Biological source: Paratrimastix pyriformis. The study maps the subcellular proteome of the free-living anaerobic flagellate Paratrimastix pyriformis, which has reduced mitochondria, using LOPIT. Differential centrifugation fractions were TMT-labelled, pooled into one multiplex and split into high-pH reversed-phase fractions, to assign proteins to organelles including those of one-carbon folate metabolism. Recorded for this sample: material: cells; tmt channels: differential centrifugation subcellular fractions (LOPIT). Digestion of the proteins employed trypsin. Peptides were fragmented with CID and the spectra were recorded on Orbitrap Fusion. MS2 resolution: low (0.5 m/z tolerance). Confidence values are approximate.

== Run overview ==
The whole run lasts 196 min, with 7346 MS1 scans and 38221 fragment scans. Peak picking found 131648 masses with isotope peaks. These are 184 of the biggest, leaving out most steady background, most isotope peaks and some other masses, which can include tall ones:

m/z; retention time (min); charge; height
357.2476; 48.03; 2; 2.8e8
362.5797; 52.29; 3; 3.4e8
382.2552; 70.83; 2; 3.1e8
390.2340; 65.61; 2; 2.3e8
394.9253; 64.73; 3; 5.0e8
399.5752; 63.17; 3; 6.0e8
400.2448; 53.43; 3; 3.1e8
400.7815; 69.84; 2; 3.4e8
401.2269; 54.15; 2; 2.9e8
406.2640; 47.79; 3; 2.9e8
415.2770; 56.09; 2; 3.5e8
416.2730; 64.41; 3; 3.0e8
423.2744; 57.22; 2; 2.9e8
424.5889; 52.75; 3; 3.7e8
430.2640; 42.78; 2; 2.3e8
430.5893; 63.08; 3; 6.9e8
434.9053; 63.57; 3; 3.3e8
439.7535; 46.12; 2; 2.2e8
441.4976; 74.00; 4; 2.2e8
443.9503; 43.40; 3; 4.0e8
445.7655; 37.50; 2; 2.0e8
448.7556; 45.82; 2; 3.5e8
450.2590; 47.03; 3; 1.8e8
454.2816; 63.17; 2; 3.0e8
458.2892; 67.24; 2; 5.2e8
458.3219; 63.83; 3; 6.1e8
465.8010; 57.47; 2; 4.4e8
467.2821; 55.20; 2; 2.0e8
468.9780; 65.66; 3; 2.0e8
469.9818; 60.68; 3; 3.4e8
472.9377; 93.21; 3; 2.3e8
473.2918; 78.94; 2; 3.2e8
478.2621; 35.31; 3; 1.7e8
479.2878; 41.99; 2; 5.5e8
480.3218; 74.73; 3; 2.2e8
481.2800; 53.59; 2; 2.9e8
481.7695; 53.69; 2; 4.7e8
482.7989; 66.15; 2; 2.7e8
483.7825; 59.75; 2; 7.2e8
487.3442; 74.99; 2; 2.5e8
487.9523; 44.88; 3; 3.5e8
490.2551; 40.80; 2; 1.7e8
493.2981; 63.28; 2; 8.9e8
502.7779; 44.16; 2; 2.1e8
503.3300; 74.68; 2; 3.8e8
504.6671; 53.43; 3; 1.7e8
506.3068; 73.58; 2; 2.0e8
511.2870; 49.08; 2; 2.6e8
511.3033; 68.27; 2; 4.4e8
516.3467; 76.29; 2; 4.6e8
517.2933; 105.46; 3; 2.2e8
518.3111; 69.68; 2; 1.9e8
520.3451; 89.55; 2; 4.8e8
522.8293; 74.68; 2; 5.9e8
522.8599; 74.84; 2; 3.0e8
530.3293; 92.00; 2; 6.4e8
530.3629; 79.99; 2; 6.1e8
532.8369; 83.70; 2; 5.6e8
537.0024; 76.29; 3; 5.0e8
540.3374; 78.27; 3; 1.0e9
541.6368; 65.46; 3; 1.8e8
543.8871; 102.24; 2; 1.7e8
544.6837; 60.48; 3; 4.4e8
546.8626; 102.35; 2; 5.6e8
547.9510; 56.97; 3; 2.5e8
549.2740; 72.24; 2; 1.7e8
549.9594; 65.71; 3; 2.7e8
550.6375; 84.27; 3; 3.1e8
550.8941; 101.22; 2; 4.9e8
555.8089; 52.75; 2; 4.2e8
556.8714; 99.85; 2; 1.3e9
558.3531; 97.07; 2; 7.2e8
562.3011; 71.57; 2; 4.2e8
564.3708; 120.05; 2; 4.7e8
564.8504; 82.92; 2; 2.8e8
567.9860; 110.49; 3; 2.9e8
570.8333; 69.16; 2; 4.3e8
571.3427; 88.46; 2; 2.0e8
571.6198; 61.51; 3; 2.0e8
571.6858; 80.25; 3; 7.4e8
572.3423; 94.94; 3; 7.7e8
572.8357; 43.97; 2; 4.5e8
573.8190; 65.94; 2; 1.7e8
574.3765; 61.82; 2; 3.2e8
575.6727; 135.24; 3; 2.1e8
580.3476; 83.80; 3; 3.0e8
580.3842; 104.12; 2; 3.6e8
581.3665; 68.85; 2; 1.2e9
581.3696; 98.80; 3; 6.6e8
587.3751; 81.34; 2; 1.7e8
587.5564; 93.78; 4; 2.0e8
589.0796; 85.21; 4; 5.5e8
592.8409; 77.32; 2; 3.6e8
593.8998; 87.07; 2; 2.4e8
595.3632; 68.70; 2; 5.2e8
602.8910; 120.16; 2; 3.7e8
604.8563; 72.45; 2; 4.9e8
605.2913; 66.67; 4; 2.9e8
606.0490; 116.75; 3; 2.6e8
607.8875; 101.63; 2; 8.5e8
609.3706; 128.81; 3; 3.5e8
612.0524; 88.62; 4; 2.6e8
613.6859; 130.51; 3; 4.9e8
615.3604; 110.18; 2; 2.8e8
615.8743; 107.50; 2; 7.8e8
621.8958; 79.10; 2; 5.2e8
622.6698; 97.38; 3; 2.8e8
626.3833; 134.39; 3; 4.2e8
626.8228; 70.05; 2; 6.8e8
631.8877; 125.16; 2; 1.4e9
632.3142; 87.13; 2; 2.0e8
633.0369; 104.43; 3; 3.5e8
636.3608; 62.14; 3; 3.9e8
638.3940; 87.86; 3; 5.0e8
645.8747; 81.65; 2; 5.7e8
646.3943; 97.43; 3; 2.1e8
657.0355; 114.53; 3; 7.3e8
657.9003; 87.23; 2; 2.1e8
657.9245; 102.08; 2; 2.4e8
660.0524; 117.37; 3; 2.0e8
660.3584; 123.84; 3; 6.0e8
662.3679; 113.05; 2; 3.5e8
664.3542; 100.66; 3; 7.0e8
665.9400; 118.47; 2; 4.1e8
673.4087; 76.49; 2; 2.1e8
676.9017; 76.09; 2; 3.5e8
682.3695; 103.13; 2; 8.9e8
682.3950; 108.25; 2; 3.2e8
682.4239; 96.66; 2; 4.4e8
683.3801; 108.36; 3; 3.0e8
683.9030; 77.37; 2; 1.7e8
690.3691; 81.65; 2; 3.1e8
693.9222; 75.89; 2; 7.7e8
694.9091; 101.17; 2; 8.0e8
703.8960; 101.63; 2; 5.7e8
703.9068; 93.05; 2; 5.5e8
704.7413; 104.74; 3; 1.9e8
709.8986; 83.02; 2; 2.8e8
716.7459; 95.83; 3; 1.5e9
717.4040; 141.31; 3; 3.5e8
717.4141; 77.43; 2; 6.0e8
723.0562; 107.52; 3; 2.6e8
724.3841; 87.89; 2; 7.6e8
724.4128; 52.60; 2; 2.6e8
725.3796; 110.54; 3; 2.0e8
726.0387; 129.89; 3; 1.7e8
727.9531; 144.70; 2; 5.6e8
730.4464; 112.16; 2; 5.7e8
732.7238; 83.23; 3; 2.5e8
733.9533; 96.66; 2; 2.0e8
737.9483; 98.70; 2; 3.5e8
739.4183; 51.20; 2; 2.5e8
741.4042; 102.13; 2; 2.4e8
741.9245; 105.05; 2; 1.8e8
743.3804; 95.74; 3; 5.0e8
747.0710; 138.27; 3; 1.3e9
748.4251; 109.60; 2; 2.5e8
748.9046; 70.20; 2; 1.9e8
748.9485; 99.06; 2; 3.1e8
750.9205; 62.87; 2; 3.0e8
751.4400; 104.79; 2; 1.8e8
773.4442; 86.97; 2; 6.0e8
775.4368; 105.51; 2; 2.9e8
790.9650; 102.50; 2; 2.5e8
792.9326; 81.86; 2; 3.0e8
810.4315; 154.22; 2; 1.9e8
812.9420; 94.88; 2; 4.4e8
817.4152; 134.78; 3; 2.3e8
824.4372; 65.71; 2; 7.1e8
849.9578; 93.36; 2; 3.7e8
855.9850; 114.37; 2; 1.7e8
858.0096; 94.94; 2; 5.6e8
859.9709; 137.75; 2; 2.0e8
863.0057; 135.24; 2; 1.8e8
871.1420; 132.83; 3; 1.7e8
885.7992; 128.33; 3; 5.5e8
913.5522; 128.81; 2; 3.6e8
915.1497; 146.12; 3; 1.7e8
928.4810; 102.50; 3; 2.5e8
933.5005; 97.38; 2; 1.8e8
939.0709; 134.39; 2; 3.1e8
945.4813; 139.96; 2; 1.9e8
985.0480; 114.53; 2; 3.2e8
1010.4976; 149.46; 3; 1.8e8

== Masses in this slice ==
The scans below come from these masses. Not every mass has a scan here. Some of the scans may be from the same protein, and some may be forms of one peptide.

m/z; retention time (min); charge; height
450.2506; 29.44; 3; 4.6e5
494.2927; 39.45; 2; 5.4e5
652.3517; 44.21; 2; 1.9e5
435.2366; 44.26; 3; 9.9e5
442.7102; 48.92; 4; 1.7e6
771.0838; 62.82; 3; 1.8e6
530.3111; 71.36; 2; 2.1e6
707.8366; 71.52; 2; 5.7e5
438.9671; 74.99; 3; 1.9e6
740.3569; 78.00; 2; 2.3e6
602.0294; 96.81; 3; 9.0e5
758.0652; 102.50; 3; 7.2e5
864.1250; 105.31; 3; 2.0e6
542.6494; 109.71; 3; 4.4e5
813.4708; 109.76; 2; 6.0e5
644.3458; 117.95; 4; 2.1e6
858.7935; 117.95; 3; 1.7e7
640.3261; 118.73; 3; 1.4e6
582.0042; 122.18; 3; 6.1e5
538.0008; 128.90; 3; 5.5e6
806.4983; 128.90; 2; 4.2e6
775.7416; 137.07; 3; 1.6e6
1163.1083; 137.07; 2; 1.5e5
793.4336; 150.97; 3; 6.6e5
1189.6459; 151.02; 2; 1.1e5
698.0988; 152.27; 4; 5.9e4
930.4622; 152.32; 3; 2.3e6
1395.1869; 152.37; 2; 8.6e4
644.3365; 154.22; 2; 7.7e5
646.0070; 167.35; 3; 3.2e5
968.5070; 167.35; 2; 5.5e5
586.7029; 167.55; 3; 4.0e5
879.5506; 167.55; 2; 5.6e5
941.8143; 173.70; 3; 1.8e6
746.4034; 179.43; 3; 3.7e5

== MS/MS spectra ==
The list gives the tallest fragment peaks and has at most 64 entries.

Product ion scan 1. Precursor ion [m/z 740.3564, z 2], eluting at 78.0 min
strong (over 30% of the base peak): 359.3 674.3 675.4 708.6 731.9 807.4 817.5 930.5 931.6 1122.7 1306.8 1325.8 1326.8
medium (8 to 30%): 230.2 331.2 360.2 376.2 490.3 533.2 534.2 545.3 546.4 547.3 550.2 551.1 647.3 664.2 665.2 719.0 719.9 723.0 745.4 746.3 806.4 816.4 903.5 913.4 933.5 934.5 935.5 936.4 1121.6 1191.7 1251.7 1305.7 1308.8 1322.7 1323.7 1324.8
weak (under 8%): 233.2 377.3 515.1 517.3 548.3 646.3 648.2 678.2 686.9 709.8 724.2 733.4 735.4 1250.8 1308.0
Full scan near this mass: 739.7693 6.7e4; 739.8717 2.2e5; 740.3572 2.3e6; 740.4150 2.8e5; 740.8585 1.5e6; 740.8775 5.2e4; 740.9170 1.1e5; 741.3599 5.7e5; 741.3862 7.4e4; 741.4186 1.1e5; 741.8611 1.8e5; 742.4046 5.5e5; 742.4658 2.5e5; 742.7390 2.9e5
Interpreted peaks: 331.2 a1+ | 359.3 b1+ | 360.2 b1+ 13C | 517.3 a2+ | 533.2 y4-NH3+ | 534.2 y4-NH3+ 13C | 545.3 b2+ | 550.2 y4+ | 551.1 y4+ 13C | 647.3 y5-NH3+ | 648.2 y5-NH3+ 13C | 664.2 y5+ | 674.3 b3+ | 735.4 y6+ | 745.4 b4+ | 806.4 y7+ | 816.4 b5+ | 913.4 b6-NH3+ | 930.5 b6+ | 935.5 y8+ | 1121.6 y9+ | 1305.7 b9+
Peptide matches:
1. [TMT6plex]-EWEAANPYDR | 99%

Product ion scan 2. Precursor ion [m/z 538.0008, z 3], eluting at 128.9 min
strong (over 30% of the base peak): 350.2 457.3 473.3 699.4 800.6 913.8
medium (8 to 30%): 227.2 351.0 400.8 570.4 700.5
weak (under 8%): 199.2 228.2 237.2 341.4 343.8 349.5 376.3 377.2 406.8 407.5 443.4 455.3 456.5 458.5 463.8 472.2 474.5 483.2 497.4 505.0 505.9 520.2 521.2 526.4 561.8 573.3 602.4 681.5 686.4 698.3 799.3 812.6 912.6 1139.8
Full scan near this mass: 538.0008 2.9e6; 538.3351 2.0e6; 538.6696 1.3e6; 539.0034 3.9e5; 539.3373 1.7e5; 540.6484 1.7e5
Interpreted peaks: 237.2 y2++ | 350.2 y4++ | 400.8 b5++ | 406.8 y5++ | 457.3 b6++ | 463.8 y6++ | 473.3 y2+ | 505.9 b7++ | 573.3 b3+ | 602.4 y3+ | 686.4 b4+ | 699.4 y4+ | 700.5 y4+ 13C | 800.6 b5+ | 812.6 y5+ | 913.8 b6+
Peptide matches:
1. [TMT6plex]-FPVINLPEPK[TMT6plex] | 99%

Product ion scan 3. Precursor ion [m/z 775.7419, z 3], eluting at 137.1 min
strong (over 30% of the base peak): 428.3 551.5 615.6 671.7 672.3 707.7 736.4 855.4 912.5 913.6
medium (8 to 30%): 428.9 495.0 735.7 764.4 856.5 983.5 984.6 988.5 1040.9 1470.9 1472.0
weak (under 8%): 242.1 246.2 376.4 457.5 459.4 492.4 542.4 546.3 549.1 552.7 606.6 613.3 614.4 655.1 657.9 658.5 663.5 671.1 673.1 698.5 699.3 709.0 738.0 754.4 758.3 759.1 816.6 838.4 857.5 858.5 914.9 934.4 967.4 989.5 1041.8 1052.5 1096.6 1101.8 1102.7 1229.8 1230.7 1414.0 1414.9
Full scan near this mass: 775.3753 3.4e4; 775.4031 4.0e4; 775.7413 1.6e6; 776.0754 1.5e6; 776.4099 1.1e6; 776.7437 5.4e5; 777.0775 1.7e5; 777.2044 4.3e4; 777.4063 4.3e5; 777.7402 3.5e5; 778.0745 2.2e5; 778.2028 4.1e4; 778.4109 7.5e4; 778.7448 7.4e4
Interpreted peaks: 246.2 y2+ | 428.3 y8++ | 492.4 y10++ | 495.0 b7++ | 546.3 y5+ | 549.1 y11++ | 551.5 b8++ | 615.6 b9++ | 672.3 b10++ | 698.5 b11-H2O++ | 707.7 b11++ | 736.4 b12++ | 855.4 y8+ | 856.5 y8+ 13C | 912.5 y9+ | 913.6 y9+ 13C | 983.5 y10+ | 984.6 y10+ 13C | 988.5 b7+ | 989.5 b7+ 13C | 1040.9 b18++ | 1096.6 y11+ | 1229.8 b9+ | 1230.7 b9+ 13C | 1470.9 b12+
Peptide matches:
1. [TMT6plex]-VNAVEDMLQIAGPPDSNVAR | 99%

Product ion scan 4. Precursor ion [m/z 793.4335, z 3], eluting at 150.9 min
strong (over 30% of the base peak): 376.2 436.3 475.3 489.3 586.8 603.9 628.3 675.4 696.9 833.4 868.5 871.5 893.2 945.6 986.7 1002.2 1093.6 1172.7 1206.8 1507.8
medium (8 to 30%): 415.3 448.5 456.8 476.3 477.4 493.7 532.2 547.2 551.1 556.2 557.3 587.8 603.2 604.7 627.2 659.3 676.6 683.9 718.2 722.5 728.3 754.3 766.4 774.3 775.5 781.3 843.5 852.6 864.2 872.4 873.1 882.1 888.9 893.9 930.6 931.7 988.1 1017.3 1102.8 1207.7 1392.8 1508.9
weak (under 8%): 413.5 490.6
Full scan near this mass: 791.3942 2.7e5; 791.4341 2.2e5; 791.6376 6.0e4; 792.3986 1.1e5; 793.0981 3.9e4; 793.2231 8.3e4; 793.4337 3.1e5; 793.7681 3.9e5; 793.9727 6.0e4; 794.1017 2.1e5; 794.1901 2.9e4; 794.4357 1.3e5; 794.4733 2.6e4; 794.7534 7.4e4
Interpreted peaks: 376.2 y1+ | 436.3 y6++ | 489.3 y2+ | 586.8 y8++ | 603.9 b9++ | 659.3 y4+ | 675.4 b4+ | 676.6 b4+ 13C | 696.9 b10++ | 754.3 b11++ or b5-H2O+ | 774.3 y5+ | 852.6 y13++ | 871.5 y6+ | 872.4 y6+ 13C | 888.9 b14++ | 930.6 b7+ | 931.7 b7+ 13C | 945.6 b15++ | 986.7 y7+ | 1002.2 b16++ | 1093.6 b8+ | 1172.7 y8+ | 1206.8 b9+ | 1207.7 b9+ 13C | 1392.8 b10+ | 1507.8 b11+ | 1508.9 b11+ 13C
Peptide matches:
1. [TMT6plex]-TNMVPTGYLWDPDGLIK[TMT6plex] | 99%

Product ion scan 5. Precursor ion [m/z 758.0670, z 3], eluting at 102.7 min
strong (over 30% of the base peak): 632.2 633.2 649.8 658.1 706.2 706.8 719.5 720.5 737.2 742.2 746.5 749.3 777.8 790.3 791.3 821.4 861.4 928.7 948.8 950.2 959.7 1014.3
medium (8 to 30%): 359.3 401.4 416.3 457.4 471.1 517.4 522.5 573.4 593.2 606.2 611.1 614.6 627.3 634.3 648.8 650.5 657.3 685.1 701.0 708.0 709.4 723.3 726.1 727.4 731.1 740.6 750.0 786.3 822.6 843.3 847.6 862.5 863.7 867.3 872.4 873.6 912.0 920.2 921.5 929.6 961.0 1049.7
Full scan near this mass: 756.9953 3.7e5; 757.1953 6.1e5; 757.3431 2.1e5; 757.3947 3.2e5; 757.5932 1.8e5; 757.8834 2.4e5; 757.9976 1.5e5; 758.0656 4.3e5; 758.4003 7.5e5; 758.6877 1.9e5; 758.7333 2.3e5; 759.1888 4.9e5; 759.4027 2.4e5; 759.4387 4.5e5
Interpreted peaks: 359.3 y3+ | 416.3 y4+ | 517.4 y5+ | 593.2 b11++ | 632.2 y6+ | 633.2 b5+ | 634.3 b5+ 13C | 649.8 b12++ | 657.3 y13++ | 701.0 y14++ | 706.8 b13++ | 719.5 y7+ | 720.5 y7+ 13C | 742.2 b14++ | 777.8 b15++ | 790.3 y8+ | 861.4 y9+ | 862.5 y9+ 13C | 872.4 b8+ | 873.6 b8+ 13C | 1014.3 b20++ | 1049.7 b21++
Peptide matches:
1. [TMT6plex]-AGAGM[Oxidation]PAASPELLAASDTGLAR | 90%

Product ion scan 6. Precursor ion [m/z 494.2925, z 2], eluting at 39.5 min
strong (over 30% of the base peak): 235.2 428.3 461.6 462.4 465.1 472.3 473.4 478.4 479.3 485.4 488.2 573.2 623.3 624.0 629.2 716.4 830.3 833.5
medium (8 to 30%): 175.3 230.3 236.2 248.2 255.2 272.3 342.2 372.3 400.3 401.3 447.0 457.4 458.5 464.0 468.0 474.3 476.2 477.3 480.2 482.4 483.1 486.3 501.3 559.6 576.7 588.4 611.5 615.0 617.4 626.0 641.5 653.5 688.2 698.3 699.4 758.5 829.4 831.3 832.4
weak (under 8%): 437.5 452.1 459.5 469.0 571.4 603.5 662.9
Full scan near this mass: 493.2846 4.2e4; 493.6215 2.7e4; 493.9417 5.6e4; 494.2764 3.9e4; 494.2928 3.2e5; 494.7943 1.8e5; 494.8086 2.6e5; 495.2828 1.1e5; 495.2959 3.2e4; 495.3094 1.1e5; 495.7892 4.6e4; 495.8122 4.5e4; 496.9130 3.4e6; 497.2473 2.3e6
Interpreted peaks: 175.3 y1+ | 255.2 y2-NH3+ | 272.3 y2+ | 342.2 y3-NH3+ or y6-H2O++ | 372.3 a2+ | 400.3 b2+ | 473.4 a3+ | 485.4 precursor-H2O++ | 501.3 b3+ | 571.4 y5-NH3+ | 588.4 y5+ | 629.2 b4+ | 716.4 b5+
Peptide matches:
1. [TMT6plex]-GITQSPR | 45%
2. [TMT6plex]-GLTQSPR | 25%
3. anything else | 30%
Leucine and isoleucine cannot be told apart here.

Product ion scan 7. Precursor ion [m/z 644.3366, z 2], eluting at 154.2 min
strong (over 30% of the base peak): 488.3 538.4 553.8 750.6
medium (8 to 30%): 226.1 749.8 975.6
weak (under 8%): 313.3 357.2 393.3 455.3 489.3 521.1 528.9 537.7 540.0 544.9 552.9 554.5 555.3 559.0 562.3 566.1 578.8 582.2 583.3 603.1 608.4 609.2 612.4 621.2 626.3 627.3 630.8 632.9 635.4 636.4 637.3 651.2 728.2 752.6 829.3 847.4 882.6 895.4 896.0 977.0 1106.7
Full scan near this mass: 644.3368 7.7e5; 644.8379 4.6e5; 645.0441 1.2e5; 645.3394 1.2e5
Interpreted peaks: 313.3 y2+ | 393.3 b1+ | 538.4 y4+ | 635.4 precursor-H2O++ | 637.3 b3+ | 750.6 b4+ | 975.6 b6+ | 1106.7 b7+
Peptide matches:
1. [TMT6plex]-YPFLPQMY | 99%

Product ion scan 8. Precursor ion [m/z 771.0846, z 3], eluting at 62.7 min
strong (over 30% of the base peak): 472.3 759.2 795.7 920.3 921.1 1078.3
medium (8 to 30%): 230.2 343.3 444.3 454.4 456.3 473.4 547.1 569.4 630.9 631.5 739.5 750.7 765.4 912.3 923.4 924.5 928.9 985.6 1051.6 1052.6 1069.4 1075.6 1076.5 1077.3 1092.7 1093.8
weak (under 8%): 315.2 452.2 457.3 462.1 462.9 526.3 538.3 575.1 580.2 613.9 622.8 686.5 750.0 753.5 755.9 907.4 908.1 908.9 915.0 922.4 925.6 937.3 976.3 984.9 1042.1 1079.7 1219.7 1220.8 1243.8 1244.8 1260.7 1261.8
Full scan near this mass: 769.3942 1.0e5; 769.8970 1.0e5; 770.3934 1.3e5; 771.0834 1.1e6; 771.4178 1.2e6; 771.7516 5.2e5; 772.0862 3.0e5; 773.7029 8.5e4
Interpreted peaks: 315.2 a1+ | 343.3 b1+ | 444.3 a2+ | 454.4 b2-H2O+ | 456.3 y4+ | 472.3 b2+ | 473.4 b2+ 13C | 547.1 y11++ | 569.4 b3+ | 630.9 y13++ | 739.5 y7-NH3+ | 750.0 y15-H2O++ | 759.2 y15++ | 765.4 precursor-H2O+++ | 920.3 y18++ | 923.4 b6+ | 924.5 y9+ | 925.6 y9+ 13C | 928.9 b16++ | 1051.6 b7+ | 1052.6 b7+ 13C | 1069.4 b19++ | 1075.6 y11-NH3+ | 1092.7 y11+ | 1219.7 b9+ | 1260.7 y13+ | 1261.8 y13+ 13C
Peptide matches:
1. [TMT6plex]-IEPPEQQPAPAPASGRPPSR | 99%

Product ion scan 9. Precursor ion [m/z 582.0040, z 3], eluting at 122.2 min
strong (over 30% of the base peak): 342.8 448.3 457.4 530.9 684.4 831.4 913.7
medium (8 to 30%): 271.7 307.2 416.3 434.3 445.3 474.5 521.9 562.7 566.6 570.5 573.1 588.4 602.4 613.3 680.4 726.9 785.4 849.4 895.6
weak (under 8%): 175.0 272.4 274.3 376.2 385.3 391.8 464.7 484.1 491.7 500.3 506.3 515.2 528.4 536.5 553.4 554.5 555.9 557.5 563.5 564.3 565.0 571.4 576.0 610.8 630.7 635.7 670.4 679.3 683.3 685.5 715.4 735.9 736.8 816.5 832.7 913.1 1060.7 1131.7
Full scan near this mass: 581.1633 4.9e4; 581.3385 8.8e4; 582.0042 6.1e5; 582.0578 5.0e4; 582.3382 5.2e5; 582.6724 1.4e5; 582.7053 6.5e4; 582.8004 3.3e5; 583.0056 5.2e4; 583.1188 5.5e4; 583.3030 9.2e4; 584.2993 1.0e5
Interpreted peaks: 175.0 y1+ | 271.7 b3++ | 274.3 y2+ | 307.2 b4++ | 342.8 b5++ | 416.3 b6++ | 445.3 b2+ | 448.3 y8-H2O++ | 457.4 y8++ | 474.5 y4+ | 521.9 y9-H2O++ | 530.9 y9++ | 562.7 b9-H2O++ | 566.6 y10++ | 602.4 y5+ | 613.3 b4+ | 684.4 b5+ | 685.5 b5+ 13C | 715.4 y6+ | 726.9 b12-H2O++ | 785.4 b13++ | 816.5 y7+ | 831.4 b6+ | 895.6 y8-H2O+ | 913.7 y8+ | 1060.7 y9+ | 1131.7 y10+
Peptide matches:
1. [TMT6plex]-TNPAAFPTLQSLVR | 99%

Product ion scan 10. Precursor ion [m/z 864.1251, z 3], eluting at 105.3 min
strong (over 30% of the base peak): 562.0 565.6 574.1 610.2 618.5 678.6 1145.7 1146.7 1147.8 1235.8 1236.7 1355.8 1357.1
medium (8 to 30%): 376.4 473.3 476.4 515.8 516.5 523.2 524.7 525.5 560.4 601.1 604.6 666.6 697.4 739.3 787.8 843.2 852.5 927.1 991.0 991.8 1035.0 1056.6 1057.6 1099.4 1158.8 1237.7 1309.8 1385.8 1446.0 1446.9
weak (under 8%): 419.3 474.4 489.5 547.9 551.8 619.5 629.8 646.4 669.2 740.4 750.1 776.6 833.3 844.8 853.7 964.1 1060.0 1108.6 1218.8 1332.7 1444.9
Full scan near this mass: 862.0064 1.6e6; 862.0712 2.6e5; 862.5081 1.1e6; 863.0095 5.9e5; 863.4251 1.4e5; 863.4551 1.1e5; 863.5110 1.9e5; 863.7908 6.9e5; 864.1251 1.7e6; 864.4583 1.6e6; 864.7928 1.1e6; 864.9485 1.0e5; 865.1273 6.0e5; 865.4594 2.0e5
Interpreted peaks: 376.4 y1+ | 523.2 y2+ or b3+ | 562.0 b8++ | 610.2 y3+ | 618.5 b9++ | 629.8 y9++ | 678.6 y10++ | 739.3 y4+ | 740.4 y4+ 13C | 852.5 y5+ | 853.7 y5+ 13C | 991.0 b16++ | 1035.0 y16++ or b17++ | 1056.6 y7+ | 1218.8 b9-NH3+ | 1235.8 b9+ | 1236.7 b9+ 13C | 1332.7 b10+ | 1355.8 y10+
Peptide matches:
1. [TMT6plex]-GVHIQDNEIPTTGFLESM[Oxidation]K[TMT6plex] | 99%

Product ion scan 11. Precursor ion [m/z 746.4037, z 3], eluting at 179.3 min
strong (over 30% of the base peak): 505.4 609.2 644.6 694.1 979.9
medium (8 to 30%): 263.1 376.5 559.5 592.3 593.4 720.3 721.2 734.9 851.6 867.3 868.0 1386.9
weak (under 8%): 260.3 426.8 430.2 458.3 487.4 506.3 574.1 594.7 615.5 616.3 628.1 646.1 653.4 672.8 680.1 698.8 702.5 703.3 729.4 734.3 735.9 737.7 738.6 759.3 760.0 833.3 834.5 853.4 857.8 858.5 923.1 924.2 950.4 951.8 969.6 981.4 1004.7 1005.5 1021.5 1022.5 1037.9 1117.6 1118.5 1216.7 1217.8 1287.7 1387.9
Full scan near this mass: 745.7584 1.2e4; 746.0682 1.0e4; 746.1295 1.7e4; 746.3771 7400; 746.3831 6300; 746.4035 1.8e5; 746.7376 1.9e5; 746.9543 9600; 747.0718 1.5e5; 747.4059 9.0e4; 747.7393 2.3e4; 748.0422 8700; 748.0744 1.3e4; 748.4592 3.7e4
Interpreted peaks: 376.5 y1+ | 487.4 y2-H2O+ | 505.4 y2+ | 506.3 y2+ 13C | 559.5 b8++ | 609.2 b9++ | 644.6 b10++ | 694.1 b11++ | 702.5 y4-H2O+ | 851.6 y5+ | 867.3 b14++ | 868.0 y13++ | 1117.6 b8+ | 1216.7 b9+ | 1287.7 b10+ | 1386.9 b11+ | 1387.9 b11+ 13C
Peptide matches:
1. [TMT6plex]-N[Deamidated]GTLLC[Carbamidomethyl]DLVAVMQSEK[TMT6plex] | 95%

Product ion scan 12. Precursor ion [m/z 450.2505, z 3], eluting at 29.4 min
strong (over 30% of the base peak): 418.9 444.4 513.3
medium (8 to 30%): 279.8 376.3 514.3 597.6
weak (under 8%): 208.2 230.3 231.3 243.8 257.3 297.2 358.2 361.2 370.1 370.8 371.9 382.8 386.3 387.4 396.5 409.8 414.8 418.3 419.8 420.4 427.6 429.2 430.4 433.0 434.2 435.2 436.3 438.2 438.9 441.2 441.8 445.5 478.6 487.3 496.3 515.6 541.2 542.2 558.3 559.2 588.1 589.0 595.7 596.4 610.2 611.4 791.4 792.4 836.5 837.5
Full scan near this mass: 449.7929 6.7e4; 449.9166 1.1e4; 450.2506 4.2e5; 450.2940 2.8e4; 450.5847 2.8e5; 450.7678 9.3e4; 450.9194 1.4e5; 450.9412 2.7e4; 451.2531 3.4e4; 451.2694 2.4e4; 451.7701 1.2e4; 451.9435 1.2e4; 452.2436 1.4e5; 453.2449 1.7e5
Interpreted peaks: 279.8 b3++ | 376.3 y1+ | 396.5 y4++ | 418.9 b5++ | 444.4 precursor-H2O+++ | 487.3 b6++ | 496.3 y2-NH3+ | 513.3 y2+ | 514.3 y2+ 13C | 558.3 b3+ | 559.2 b3+ 13C | 791.4 y4+ | 792.4 y4+ 13C | 836.5 b5+ | 837.5 b5+ 13C
Peptide matches:
1. [TMT6plex]-RGDYDHK[TMT6plex] | 99%

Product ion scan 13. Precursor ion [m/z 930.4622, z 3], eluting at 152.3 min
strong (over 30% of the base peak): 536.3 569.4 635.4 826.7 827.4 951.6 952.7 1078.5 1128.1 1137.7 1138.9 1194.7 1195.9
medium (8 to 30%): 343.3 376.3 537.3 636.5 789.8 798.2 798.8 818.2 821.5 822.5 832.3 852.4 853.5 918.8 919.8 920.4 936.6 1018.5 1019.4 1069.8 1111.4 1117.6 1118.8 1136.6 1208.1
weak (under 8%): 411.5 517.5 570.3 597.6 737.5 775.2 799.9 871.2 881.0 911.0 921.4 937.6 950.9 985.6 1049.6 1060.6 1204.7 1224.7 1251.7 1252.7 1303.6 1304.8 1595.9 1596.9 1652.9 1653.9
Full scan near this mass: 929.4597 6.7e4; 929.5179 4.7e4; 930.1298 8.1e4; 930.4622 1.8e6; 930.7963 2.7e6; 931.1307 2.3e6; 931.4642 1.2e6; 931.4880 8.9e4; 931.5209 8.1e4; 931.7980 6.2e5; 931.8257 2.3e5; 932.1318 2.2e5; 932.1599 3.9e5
Interpreted peaks: 343.3 b1+ | 376.3 y1+ | 411.5 y4++ | 536.3 y2+ | 537.3 y2+ 13C | 569.4 b3+ | 570.3 b3+ 13C | 635.4 y3+ | 636.5 y3+ 13C | 737.5 b5+ | 798.8 y11++ | 821.5 y4+ | 822.5 y4+ 13C | 826.7 y12++ | 852.4 b6+ | 853.5 b6+ 13C | 871.2 b14++ | 911.0 y13-H2O++ | 919.8 y13++ | 936.6 y5+ | 937.6 y5+ 13C | 951.6 b7+ | 952.7 b7+ 13C | 1018.5 y15-NH3++ or y15-H2O++ | 1049.6 y6+ | 1111.4 y17++ | 1118.8 b18-H2O++ | 1136.6 y7+ | 1137.7 b8+ | 1138.9 b8+ 13C | 1194.7 b9+ | 1195.9 b9+ 13C | 1208.1 b19++ | 1251.7 y8+ | 1252.7 y8+ 13C | 1595.9 y11+ | 1596.9 y11+ 13C | 1652.9 y12+ | 1653.9 b13+
Peptide matches:
1. [TMT6plex]-LPEPADVWGPSC[Carbamidomethyl]DSLDWVC[Carbamidomethyl]K[TMT6plex] | 99%

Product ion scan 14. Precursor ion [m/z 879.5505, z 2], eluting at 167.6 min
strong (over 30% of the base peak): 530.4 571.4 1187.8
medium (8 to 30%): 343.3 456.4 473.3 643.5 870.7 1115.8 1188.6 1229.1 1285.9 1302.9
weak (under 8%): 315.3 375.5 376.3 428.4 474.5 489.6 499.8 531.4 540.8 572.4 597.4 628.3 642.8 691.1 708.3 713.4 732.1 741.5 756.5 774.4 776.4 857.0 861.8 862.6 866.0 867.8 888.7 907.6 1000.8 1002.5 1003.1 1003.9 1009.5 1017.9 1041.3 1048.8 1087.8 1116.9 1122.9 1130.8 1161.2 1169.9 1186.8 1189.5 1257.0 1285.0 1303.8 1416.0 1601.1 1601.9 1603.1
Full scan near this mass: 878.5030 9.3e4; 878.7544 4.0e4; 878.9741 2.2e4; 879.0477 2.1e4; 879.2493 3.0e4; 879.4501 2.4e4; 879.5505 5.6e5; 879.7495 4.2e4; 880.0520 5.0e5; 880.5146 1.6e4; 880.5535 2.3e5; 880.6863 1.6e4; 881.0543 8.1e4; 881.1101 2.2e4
Interpreted peaks: 315.3 a1+ | 343.3 b1+ | 376.3 y1+ | 428.4 a2+ | 456.4 b2+ | 473.3 y2+ | 474.5 y2+ 13C | 530.4 y3+ | 531.4 y3+ 13C | 571.4 b3+ | 572.4 b3+ 13C | 628.3 b4+ | 643.5 y4+ | 713.4 a5+ | 741.5 b5+ | 756.5 y5+ | 888.7 b6+ | 1002.5 b7+ | 1017.9 y7+ | 1115.8 b8+ | 1116.9 b8+ 13C | 1130.8 y8+ | 1169.9 y9-H2O+ | 1187.8 y9+ | 1229.1 b9+ | 1285.9 b10+ | 1302.9 y10+ | 1303.8 y10+ 13C | 1416.0 y11+
Peptide matches:
1. [TMT6plex]-LLN[Deamidated]GLFNIIGPK[TMT6plex] | 99%

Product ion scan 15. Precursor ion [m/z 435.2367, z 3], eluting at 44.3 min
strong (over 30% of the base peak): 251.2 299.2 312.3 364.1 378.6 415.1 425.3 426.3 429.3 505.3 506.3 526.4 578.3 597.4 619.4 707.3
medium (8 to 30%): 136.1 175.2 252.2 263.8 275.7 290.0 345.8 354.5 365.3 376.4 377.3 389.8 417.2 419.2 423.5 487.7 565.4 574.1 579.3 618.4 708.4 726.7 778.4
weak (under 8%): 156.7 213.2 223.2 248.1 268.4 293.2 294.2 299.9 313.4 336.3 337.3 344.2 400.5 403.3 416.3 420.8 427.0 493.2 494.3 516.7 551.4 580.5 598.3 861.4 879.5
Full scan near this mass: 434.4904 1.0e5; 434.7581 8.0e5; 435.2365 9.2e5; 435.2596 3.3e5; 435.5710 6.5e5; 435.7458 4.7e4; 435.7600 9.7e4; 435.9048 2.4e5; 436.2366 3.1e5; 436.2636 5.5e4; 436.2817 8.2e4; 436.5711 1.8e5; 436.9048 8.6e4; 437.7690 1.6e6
Interpreted peaks: 136.1 imm. Y | 156.7 y2++ | 175.2 y1+ | 213.2 y3++ | 263.8 y4++ | 294.2 y2-H2O+ | 299.2 y5++ | 312.3 y2+ | 344.2 b1+ | 354.5 b4++ | 364.1 y6++ | 389.8 b5++ | 415.1 b2+ | 416.3 b2+ 13C | 425.3 y3+ | 429.3 precursor-H2O+++ | 487.7 b7-H2O++ | 526.4 y4+ | 565.4 b8++ | 578.3 b3+ | 579.3 b3+ 13C | 597.4 y5+ | 598.3 y5+ 13C | 707.3 b4+ | 708.4 b4+ 13C | 726.7 y6+ | 778.4 b5+ | 861.4 b6-H2O+ | 879.5 b6+
Peptide matches:
1. [TMT6plex]-NAYEATLHR | 99%

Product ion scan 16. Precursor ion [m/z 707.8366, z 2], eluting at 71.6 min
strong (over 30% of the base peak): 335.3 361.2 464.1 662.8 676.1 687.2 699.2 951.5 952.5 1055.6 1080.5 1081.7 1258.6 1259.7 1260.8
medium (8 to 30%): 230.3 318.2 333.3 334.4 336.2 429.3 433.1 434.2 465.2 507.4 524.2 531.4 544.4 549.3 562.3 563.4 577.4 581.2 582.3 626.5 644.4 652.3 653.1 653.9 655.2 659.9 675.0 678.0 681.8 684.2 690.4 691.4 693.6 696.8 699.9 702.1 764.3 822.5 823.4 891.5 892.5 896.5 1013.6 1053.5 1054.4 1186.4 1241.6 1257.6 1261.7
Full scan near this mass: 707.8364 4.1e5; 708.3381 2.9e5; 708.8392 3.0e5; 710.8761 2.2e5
Interpreted peaks: 318.2 y2-NH3+ | 333.3 a1+ | 335.3 y2+ | 361.2 b1+ | 464.1 y3+ | 465.2 y3+ 13C | 524.2 b2+ | 581.2 b3+ | 652.3 b4+ | 699.2 precursor-H2O++ | 822.5 b6+ | 891.5 y8+ | 951.5 b7+ | 1054.4 y9+ | 1080.5 b8+
Peptide matches:
1. [TMT6plex]-MYGAGLEEC[Carbamidomethyl]R | 99%

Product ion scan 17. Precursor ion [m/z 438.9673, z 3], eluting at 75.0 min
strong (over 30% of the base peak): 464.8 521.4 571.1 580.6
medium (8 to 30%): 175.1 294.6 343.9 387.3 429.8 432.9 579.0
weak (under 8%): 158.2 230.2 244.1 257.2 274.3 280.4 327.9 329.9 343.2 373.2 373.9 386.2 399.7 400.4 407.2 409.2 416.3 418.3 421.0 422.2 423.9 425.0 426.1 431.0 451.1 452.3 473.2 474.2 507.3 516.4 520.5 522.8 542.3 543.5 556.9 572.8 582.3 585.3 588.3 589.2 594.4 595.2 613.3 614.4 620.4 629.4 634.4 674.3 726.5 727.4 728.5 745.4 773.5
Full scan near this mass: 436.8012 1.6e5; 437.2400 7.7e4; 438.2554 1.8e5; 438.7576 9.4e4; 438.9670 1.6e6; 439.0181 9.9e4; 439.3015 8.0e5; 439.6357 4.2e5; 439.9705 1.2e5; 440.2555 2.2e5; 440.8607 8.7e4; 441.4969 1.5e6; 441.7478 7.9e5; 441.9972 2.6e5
Interpreted peaks: 158.2 y1-NH3+ | 175.1 y1+ | 257.2 y2-NH3+ | 274.3 y2+ | 294.6 b1++ | 343.9 b2++ | 387.3 y3+ | 400.4 b3++ | 432.9 precursor-H2O+++ | 464.8 b4++ | 516.4 y4+ | 521.4 b5++ | 571.1 b6++ | 629.4 y5+ | 728.5 y6+
Peptide matches:
1. [TMT6plex]-K[TMT6plex]VIELVR | 99%

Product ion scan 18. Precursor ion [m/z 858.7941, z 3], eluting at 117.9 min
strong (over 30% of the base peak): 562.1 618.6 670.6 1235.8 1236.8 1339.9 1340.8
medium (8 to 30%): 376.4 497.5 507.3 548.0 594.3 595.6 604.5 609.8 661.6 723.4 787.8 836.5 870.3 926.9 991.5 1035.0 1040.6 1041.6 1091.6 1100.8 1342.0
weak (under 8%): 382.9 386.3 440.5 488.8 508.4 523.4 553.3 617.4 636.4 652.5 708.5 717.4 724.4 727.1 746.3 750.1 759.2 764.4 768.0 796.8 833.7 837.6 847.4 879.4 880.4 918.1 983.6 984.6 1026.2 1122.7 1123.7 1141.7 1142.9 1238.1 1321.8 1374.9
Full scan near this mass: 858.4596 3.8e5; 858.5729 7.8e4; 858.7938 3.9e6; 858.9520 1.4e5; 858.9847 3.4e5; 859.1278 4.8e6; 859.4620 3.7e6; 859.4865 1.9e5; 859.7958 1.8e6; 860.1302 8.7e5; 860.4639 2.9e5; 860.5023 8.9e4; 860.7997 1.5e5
Relative to scan 10, this peptide measures about 15.99 Da lighter. Shared peaks include that scan's b8++, b9+, b9++ and y1+. Moved by the same mass: scan 10's y3+ to 594.3, y4+ to 723.4, y5+ to 836.5, y7+ to 1040.6, y10+ to 1339.9.
Interpreted peaks: 376.4 y1+ | 382.9 b5++ | 386.3 b2+ | 440.5 b6++ | 497.5 b7++ | 507.3 y2+ | 508.4 y2+ 13C | 523.4 b3+ | 562.1 b8++ | 594.3 y3+ | 609.8 b9-H2O++ or b9-NH3++ | 618.6 b9++ | 636.4 b4+ | 661.6 y10-H2O++ | 670.6 y10++ | 708.5 b11-H2O++ | 717.4 b11++ | 723.4 y4+ | 724.4 y4+ 13C | 727.1 y11++ | 764.4 b5+ | 768.0 b12++ | 836.5 y5+ | 837.6 y5+ 13C | 870.3 b14++ | 879.4 b6+ | 926.9 b15++ | 983.6 y6+ | 991.5 b16++ | 1035.0 b17++ | 1040.6 y7+ | 1041.6 y7+ 13C | 1122.7 b8+ | 1141.7 y8+ | 1142.9 y8+ 13C | 1235.8 b9+ | 1236.8 b9+ 13C | 1339.9 y10+ | 1340.8 y10+ 13C
Peptide matches:
1. [TMT6plex]-GVHIQDNEIPTTGFLESMK[TMT6plex] | 99%

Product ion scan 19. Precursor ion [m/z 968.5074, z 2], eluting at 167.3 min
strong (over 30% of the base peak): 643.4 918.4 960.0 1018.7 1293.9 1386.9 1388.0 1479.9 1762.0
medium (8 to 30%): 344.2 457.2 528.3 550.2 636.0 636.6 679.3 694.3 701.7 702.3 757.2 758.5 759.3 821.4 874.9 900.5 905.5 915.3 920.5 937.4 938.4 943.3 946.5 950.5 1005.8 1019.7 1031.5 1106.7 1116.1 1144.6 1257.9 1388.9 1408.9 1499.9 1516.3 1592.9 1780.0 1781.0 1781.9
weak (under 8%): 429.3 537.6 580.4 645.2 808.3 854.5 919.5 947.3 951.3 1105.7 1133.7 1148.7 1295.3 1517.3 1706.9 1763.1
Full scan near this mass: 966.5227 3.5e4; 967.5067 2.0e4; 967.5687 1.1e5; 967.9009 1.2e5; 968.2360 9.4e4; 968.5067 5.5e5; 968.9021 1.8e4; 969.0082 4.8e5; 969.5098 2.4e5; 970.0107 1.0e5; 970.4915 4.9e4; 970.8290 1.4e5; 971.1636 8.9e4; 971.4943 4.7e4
Interpreted peaks: 344.2 b1+ | 429.3 a2+ | 457.2 b2+ | 528.3 b3+ | 550.2 y4+ | 643.4 b4+ | 679.3 y5+ | 900.5 b6-H2O+ | 905.5 y7+ | 918.4 b6+ | 919.5 b6+ 13C | 960.0 precursor-H2O++ | 1018.7 y8+ | 1019.7 y8+ 13C | 1031.5 b7+ | 1133.7 y9+ | 1144.6 b8+ | 1257.9 b9+ | 1293.9 y10+ | 1386.9 b10+ | 1388.0 b10+ 13C | 1408.9 y11+ | 1479.9 y12+ | 1499.9 b11+ | 1592.9 y13+ | 1762.0 b13+ | 1763.1 b13+ 13C
Peptide matches:
1. [TMT6plex]-NLADC[Carbamidomethyl]DLLLELFDR | 99%

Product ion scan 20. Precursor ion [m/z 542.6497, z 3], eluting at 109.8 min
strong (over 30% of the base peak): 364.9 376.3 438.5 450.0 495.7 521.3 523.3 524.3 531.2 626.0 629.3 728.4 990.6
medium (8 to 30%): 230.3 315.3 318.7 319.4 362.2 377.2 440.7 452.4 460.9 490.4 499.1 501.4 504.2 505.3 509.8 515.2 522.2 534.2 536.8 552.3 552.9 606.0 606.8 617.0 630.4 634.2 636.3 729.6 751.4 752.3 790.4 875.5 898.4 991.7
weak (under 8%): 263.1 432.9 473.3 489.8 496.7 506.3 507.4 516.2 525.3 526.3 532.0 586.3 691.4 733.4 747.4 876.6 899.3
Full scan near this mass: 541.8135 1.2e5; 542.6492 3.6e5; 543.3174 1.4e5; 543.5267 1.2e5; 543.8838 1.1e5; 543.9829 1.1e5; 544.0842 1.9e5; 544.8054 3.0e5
Interpreted peaks: 318.7 y3++ | 364.9 b5++ | 376.3 y1+ | 377.2 y1+ 13C | 438.5 b6++ | 450.0 y5++ | 473.3 a3+ | 490.4 y6-H2O++ | 495.7 b7++ | 501.4 b3+ | 505.3 y2-H2O+ | 523.3 y2+ | 524.3 y2+ 13C | 536.8 precursor-H2O+++ | 552.3 b8++ | 617.0 b9-H2O++ | 626.0 b9++ | 629.3 b4+ | 630.4 b4+ 13C | 636.3 y3+ | 728.4 b5+ | 729.6 b5+ 13C | 733.4 y4-H2O+ | 751.4 y4+ | 752.3 y4+ 13C | 875.5 b6+ | 876.6 b6+ 13C | 898.4 y5+ | 899.3 y5+ 13C | 990.6 b7+ | 991.7 b7+ 13C
Peptide matches:
1. [TMT6plex]-TAVQVFDLM[Oxidation]K[TMT6plex] | 99%

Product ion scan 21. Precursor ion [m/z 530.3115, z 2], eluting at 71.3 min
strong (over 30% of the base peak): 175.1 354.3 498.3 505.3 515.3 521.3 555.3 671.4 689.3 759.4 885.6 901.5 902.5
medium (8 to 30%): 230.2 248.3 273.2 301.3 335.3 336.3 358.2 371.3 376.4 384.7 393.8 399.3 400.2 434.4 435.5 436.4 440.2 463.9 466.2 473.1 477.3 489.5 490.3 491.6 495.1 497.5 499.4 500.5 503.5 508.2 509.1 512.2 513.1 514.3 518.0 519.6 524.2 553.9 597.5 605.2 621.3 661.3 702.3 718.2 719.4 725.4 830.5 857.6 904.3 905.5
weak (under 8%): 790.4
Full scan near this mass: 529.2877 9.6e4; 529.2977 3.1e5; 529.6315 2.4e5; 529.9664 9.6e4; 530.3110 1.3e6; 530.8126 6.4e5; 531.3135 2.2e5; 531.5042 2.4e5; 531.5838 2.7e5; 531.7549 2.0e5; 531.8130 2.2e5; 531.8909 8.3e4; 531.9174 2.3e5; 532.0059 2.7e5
Interpreted peaks: 175.1 y1+ | 273.2 a1+ | 301.3 b1+ | 358.2 b2+ | 371.3 y3+ | 477.3 a3+ | 505.3 b3+ | 521.3 precursor-H2O++ | 555.3 y5+ | 671.4 b5-H2O+ | 689.3 b5+ | 702.3 y6+ | 759.4 y7+ | 885.6 b7+
Peptide matches:
1. [TMT6plex]-AGFPSPVR | 75%
2. anything else | 25%

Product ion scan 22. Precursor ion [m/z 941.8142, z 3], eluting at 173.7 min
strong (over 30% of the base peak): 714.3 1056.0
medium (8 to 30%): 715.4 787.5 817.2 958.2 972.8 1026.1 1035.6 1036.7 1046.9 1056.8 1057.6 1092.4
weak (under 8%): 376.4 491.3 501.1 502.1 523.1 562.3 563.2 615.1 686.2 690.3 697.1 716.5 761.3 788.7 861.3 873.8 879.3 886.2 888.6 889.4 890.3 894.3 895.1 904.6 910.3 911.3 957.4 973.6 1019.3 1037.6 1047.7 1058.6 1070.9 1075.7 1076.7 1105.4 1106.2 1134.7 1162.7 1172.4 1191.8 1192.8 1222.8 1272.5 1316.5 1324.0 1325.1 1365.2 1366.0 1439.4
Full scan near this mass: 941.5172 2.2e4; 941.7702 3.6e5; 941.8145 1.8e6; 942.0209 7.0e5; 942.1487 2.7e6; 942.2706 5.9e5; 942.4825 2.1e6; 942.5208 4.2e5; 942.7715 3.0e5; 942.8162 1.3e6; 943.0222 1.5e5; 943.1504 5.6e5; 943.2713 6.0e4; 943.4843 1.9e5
Interpreted peaks: 501.1 b4+ | 502.1 b4+ 13C | 615.1 b5+ | 690.3 y6+ | 714.3 b6+ | 715.4 b6+ 13C | 787.5 y7+ | 817.2 y15++ | 888.6 y8+ | 895.1 b17++ | 910.3 b8+ | 957.4 y18++ | 1035.6 y9+ | 1036.7 y9+ 13C | 1046.9 y20-H2O++ or y20-NH3++ | 1056.0 y20++ | 1134.7 y10+ | 1191.8 b11+ | 1192.8 b11+ 13C
Peptide matches:
1. [Acetyl]-AEEENVPVPALPEGQSVFTPMVATLR | 90%

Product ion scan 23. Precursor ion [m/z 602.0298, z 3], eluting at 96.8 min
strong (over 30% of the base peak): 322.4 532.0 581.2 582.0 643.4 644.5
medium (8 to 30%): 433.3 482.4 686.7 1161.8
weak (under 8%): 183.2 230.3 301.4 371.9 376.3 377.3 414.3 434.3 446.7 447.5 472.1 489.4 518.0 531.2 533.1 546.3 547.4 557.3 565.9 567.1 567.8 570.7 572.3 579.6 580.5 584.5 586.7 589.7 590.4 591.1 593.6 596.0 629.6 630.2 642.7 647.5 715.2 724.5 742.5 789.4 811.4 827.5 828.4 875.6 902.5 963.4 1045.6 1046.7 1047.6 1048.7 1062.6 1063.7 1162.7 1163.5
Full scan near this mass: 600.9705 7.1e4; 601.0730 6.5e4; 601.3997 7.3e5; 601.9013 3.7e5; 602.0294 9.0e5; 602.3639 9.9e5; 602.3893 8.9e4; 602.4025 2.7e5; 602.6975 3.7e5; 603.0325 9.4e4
Interpreted peaks: 322.4 y4++ | 371.9 y5++ | 376.3 y1+ | 377.3 y1+ 13C | 433.3 y2+ | 434.3 y2+ 13C | 446.7 b6++ | 482.4 b7++ | 532.0 b8++ | 546.3 y3+ | 547.4 y3+ 13C | 581.2 b9++ | 596.0 precursor-H2O+++ | 643.4 y4+ | 644.5 y4+ 13C | 686.7 b11++ | 742.5 y5+ | 1062.6 b8+ | 1063.7 b8+ 13C | 1161.8 b9+ | 1162.7 b9+ 13C
Peptide matches:
1. [TMT6plex]-HEIDPAAVVPLGK[TMT6plex] | 99%

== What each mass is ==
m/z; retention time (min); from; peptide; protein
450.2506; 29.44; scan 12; [TMT6plex]-RGDYDHK[TMT6plex]; Ribosome biogenesis protein BOP1 (A0ABQ8UIA5)
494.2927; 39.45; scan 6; [TMT6plex]-GITQSPR (only a guess); Calponin-homology (CH) domain-containing protein (A0ABQ8UUY8), if the peptide is right
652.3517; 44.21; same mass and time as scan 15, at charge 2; [TMT6plex]-NAYEATLHR; Glycolipid transfer protein (A0ABQ8UIY4)
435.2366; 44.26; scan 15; [TMT6plex]-NAYEATLHR; Glycolipid transfer protein (A0ABQ8UIY4)
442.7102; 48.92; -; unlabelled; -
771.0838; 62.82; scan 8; [TMT6plex]-IEPPEQQPAPAPASGRPPSR; Calponin-homology (CH) domain-containing protein (A0ABQ8UUY8)
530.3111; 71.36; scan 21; [TMT6plex]-AGFPSPVR (uncertain); Calponin-homology (CH) domain-containing protein (A0ABQ8UUY8), if the peptide is right
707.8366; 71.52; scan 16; [TMT6plex]-MYGAGLEEC[Carbamidomethyl]R; C2 domain-containing protein (A0ABQ8UT28)
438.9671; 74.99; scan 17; [TMT6plex]-K[TMT6plex]VIELVR; Ribosome biogenesis protein BOP1 (A0ABQ8UIA5)
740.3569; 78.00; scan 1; [TMT6plex]-EWEAANPYDR; Ribosome biogenesis protein BOP1 (A0ABQ8UIA5)
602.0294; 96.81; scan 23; [TMT6plex]-HEIDPAAVVPLGK[TMT6plex]; ornithine decarboxylase (A0ABQ8UNI4)
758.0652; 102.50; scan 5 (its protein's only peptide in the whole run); [TMT6plex]-AGAGM[Oxidation]PAASPELLAASDTGLAR; MRH domain-containing protein (A0ABQ8UCW2) (rests on one peptide)
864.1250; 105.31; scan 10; [TMT6plex]-GVHIQDNEIPTTGFLESM[Oxidation]K[TMT6plex]; Glycolipid transfer protein (A0ABQ8UIY4)
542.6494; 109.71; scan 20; [TMT6plex]-TAVQVFDLM[Oxidation]K[TMT6plex]; Ribosome biogenesis protein BOP1 (A0ABQ8UIA5)
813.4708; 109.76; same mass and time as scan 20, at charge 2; [TMT6plex]-TAVQVFDLM[Oxidation]K[TMT6plex]; Ribosome biogenesis protein BOP1 (A0ABQ8UIA5)
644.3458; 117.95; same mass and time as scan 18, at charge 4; [TMT6plex]-GVHIQDNEIPTTGFLESMK[TMT6plex]; Glycolipid transfer protein (A0ABQ8UIY4)
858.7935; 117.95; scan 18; [TMT6plex]-GVHIQDNEIPTTGFLESMK[TMT6plex]; Glycolipid transfer protein (A0ABQ8UIY4)
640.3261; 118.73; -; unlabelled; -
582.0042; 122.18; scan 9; [TMT6plex]-TNPAAFPTLQSLVR; Glycolipid transfer protein (A0ABQ8UIY4)
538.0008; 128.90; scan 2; [TMT6plex]-FPVINLPEPK[TMT6plex]; Ribosome biogenesis protein BOP1 (A0ABQ8UIA5)
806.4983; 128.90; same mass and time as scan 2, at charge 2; [TMT6plex]-FPVINLPEPK[TMT6plex]; Ribosome biogenesis protein BOP1 (A0ABQ8UIA5)
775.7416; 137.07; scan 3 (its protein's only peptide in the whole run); [TMT6plex]-VNAVEDMLQIAGPPDSNVAR; Nucleoside diphosphate kinase (A0ABQ8UDL7) (rests on one peptide)
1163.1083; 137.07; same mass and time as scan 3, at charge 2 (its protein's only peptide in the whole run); [TMT6plex]-VNAVEDMLQIAGPPDSNVAR; Nucleoside diphosphate kinase (A0ABQ8UDL7) (rests on one peptide)
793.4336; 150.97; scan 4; [TMT6plex]-TNMVPTGYLWDPDGLIK[TMT6plex]; Calponin-homology (CH) domain-containing protein (A0ABQ8UUY8)
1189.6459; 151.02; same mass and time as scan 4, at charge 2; [TMT6plex]-TNMVPTGYLWDPDGLIK[TMT6plex]; Calponin-homology (CH) domain-containing protein (A0ABQ8UUY8)
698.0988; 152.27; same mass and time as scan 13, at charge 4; [TMT6plex]-LPEPADVWGPSC[Carbamidomethyl]DSLDWVC[Carbamidomethyl]K[TMT6plex]; ornithine decarboxylase (A0ABQ8UNI4)
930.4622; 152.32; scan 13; [TMT6plex]-LPEPADVWGPSC[Carbamidomethyl]DSLDWVC[Carbamidomethyl]K[TMT6plex]; ornithine decarboxylase (A0ABQ8UNI4)
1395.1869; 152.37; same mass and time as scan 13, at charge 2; [TMT6plex]-LPEPADVWGPSC[Carbamidomethyl]DSLDWVC[Carbamidomethyl]K[TMT6plex]; ornithine decarboxylase (A0ABQ8UNI4)
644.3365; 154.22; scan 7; [TMT6plex]-YPFLPQMY; Ribosome biogenesis protein BOP1 (A0ABQ8UIA5)
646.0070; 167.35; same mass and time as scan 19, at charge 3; [TMT6plex]-NLADC[Carbamidomethyl]DLLLELFDR; C2 domain-containing protein (A0ABQ8UT28)
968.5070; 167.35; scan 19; [TMT6plex]-NLADC[Carbamidomethyl]DLLLELFDR; C2 domain-containing protein (A0ABQ8UT28)
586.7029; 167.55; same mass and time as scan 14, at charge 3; [TMT6plex]-LLN[Deamidated]GLFNIIGPK[TMT6plex]; Glycolipid transfer protein (A0ABQ8UIY4)
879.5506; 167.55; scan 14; [TMT6plex]-LLN[Deamidated]GLFNIIGPK[TMT6plex]; Glycolipid transfer protein (A0ABQ8UIY4)
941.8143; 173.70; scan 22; [Acetyl]-AEEENVPVPALPEGQSVFTPMVATLR; Glycolipid transfer protein (A0ABQ8UIY4)
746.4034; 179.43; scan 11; [TMT6plex]-N[Deamidated]GTLLC[Carbamidomethyl]DLVAVMQSEK[TMT6plex]; Calponin-homology (CH) domain-containing protein (A0ABQ8UUY8)

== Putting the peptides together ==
- Scans 1, 2, 7, 12, 17 and 20: 6 peptides of Ribosome biogenesis protein BOP1 (PAPYR_6258, A0ABQ8UIA5). These scans cover residues 71-80, 92-98, 102-108, 164-173, 175-182 and 432-441 of its 606 residues.
- Scans 4, 8 and 11: 3 peptides of Calponin-homology (CH) domain-containing protein (PAPYR_3192, A0ABQ8UUY8). These scans cover residues 292-311, 555-571 and 768-783 of its 1392 residues. Scans 6 and 21 may belong here too.
- Scans 9, 10, 14, 15, 18 and 22: 5 peptides of Glycolipid transfer protein (PAPYR_5931, A0ABQ8UIY4). These scans cover residues 2-58, 80-93 and 139-147 of its 346 residues.
- Scans 13 and 23: 2 peptides of ornithine decarboxylase (PAPYR_4809, A0ABQ8UNI4). These scans cover residues 292-304 and 310-329 of its 384 residues.
- Scans 16 and 19: 2 peptides of C2 domain-containing protein (PAPYR_905, A0ABQ8UT28). These scans cover residues 687-700 and 1634-1643 of its 1717 residues.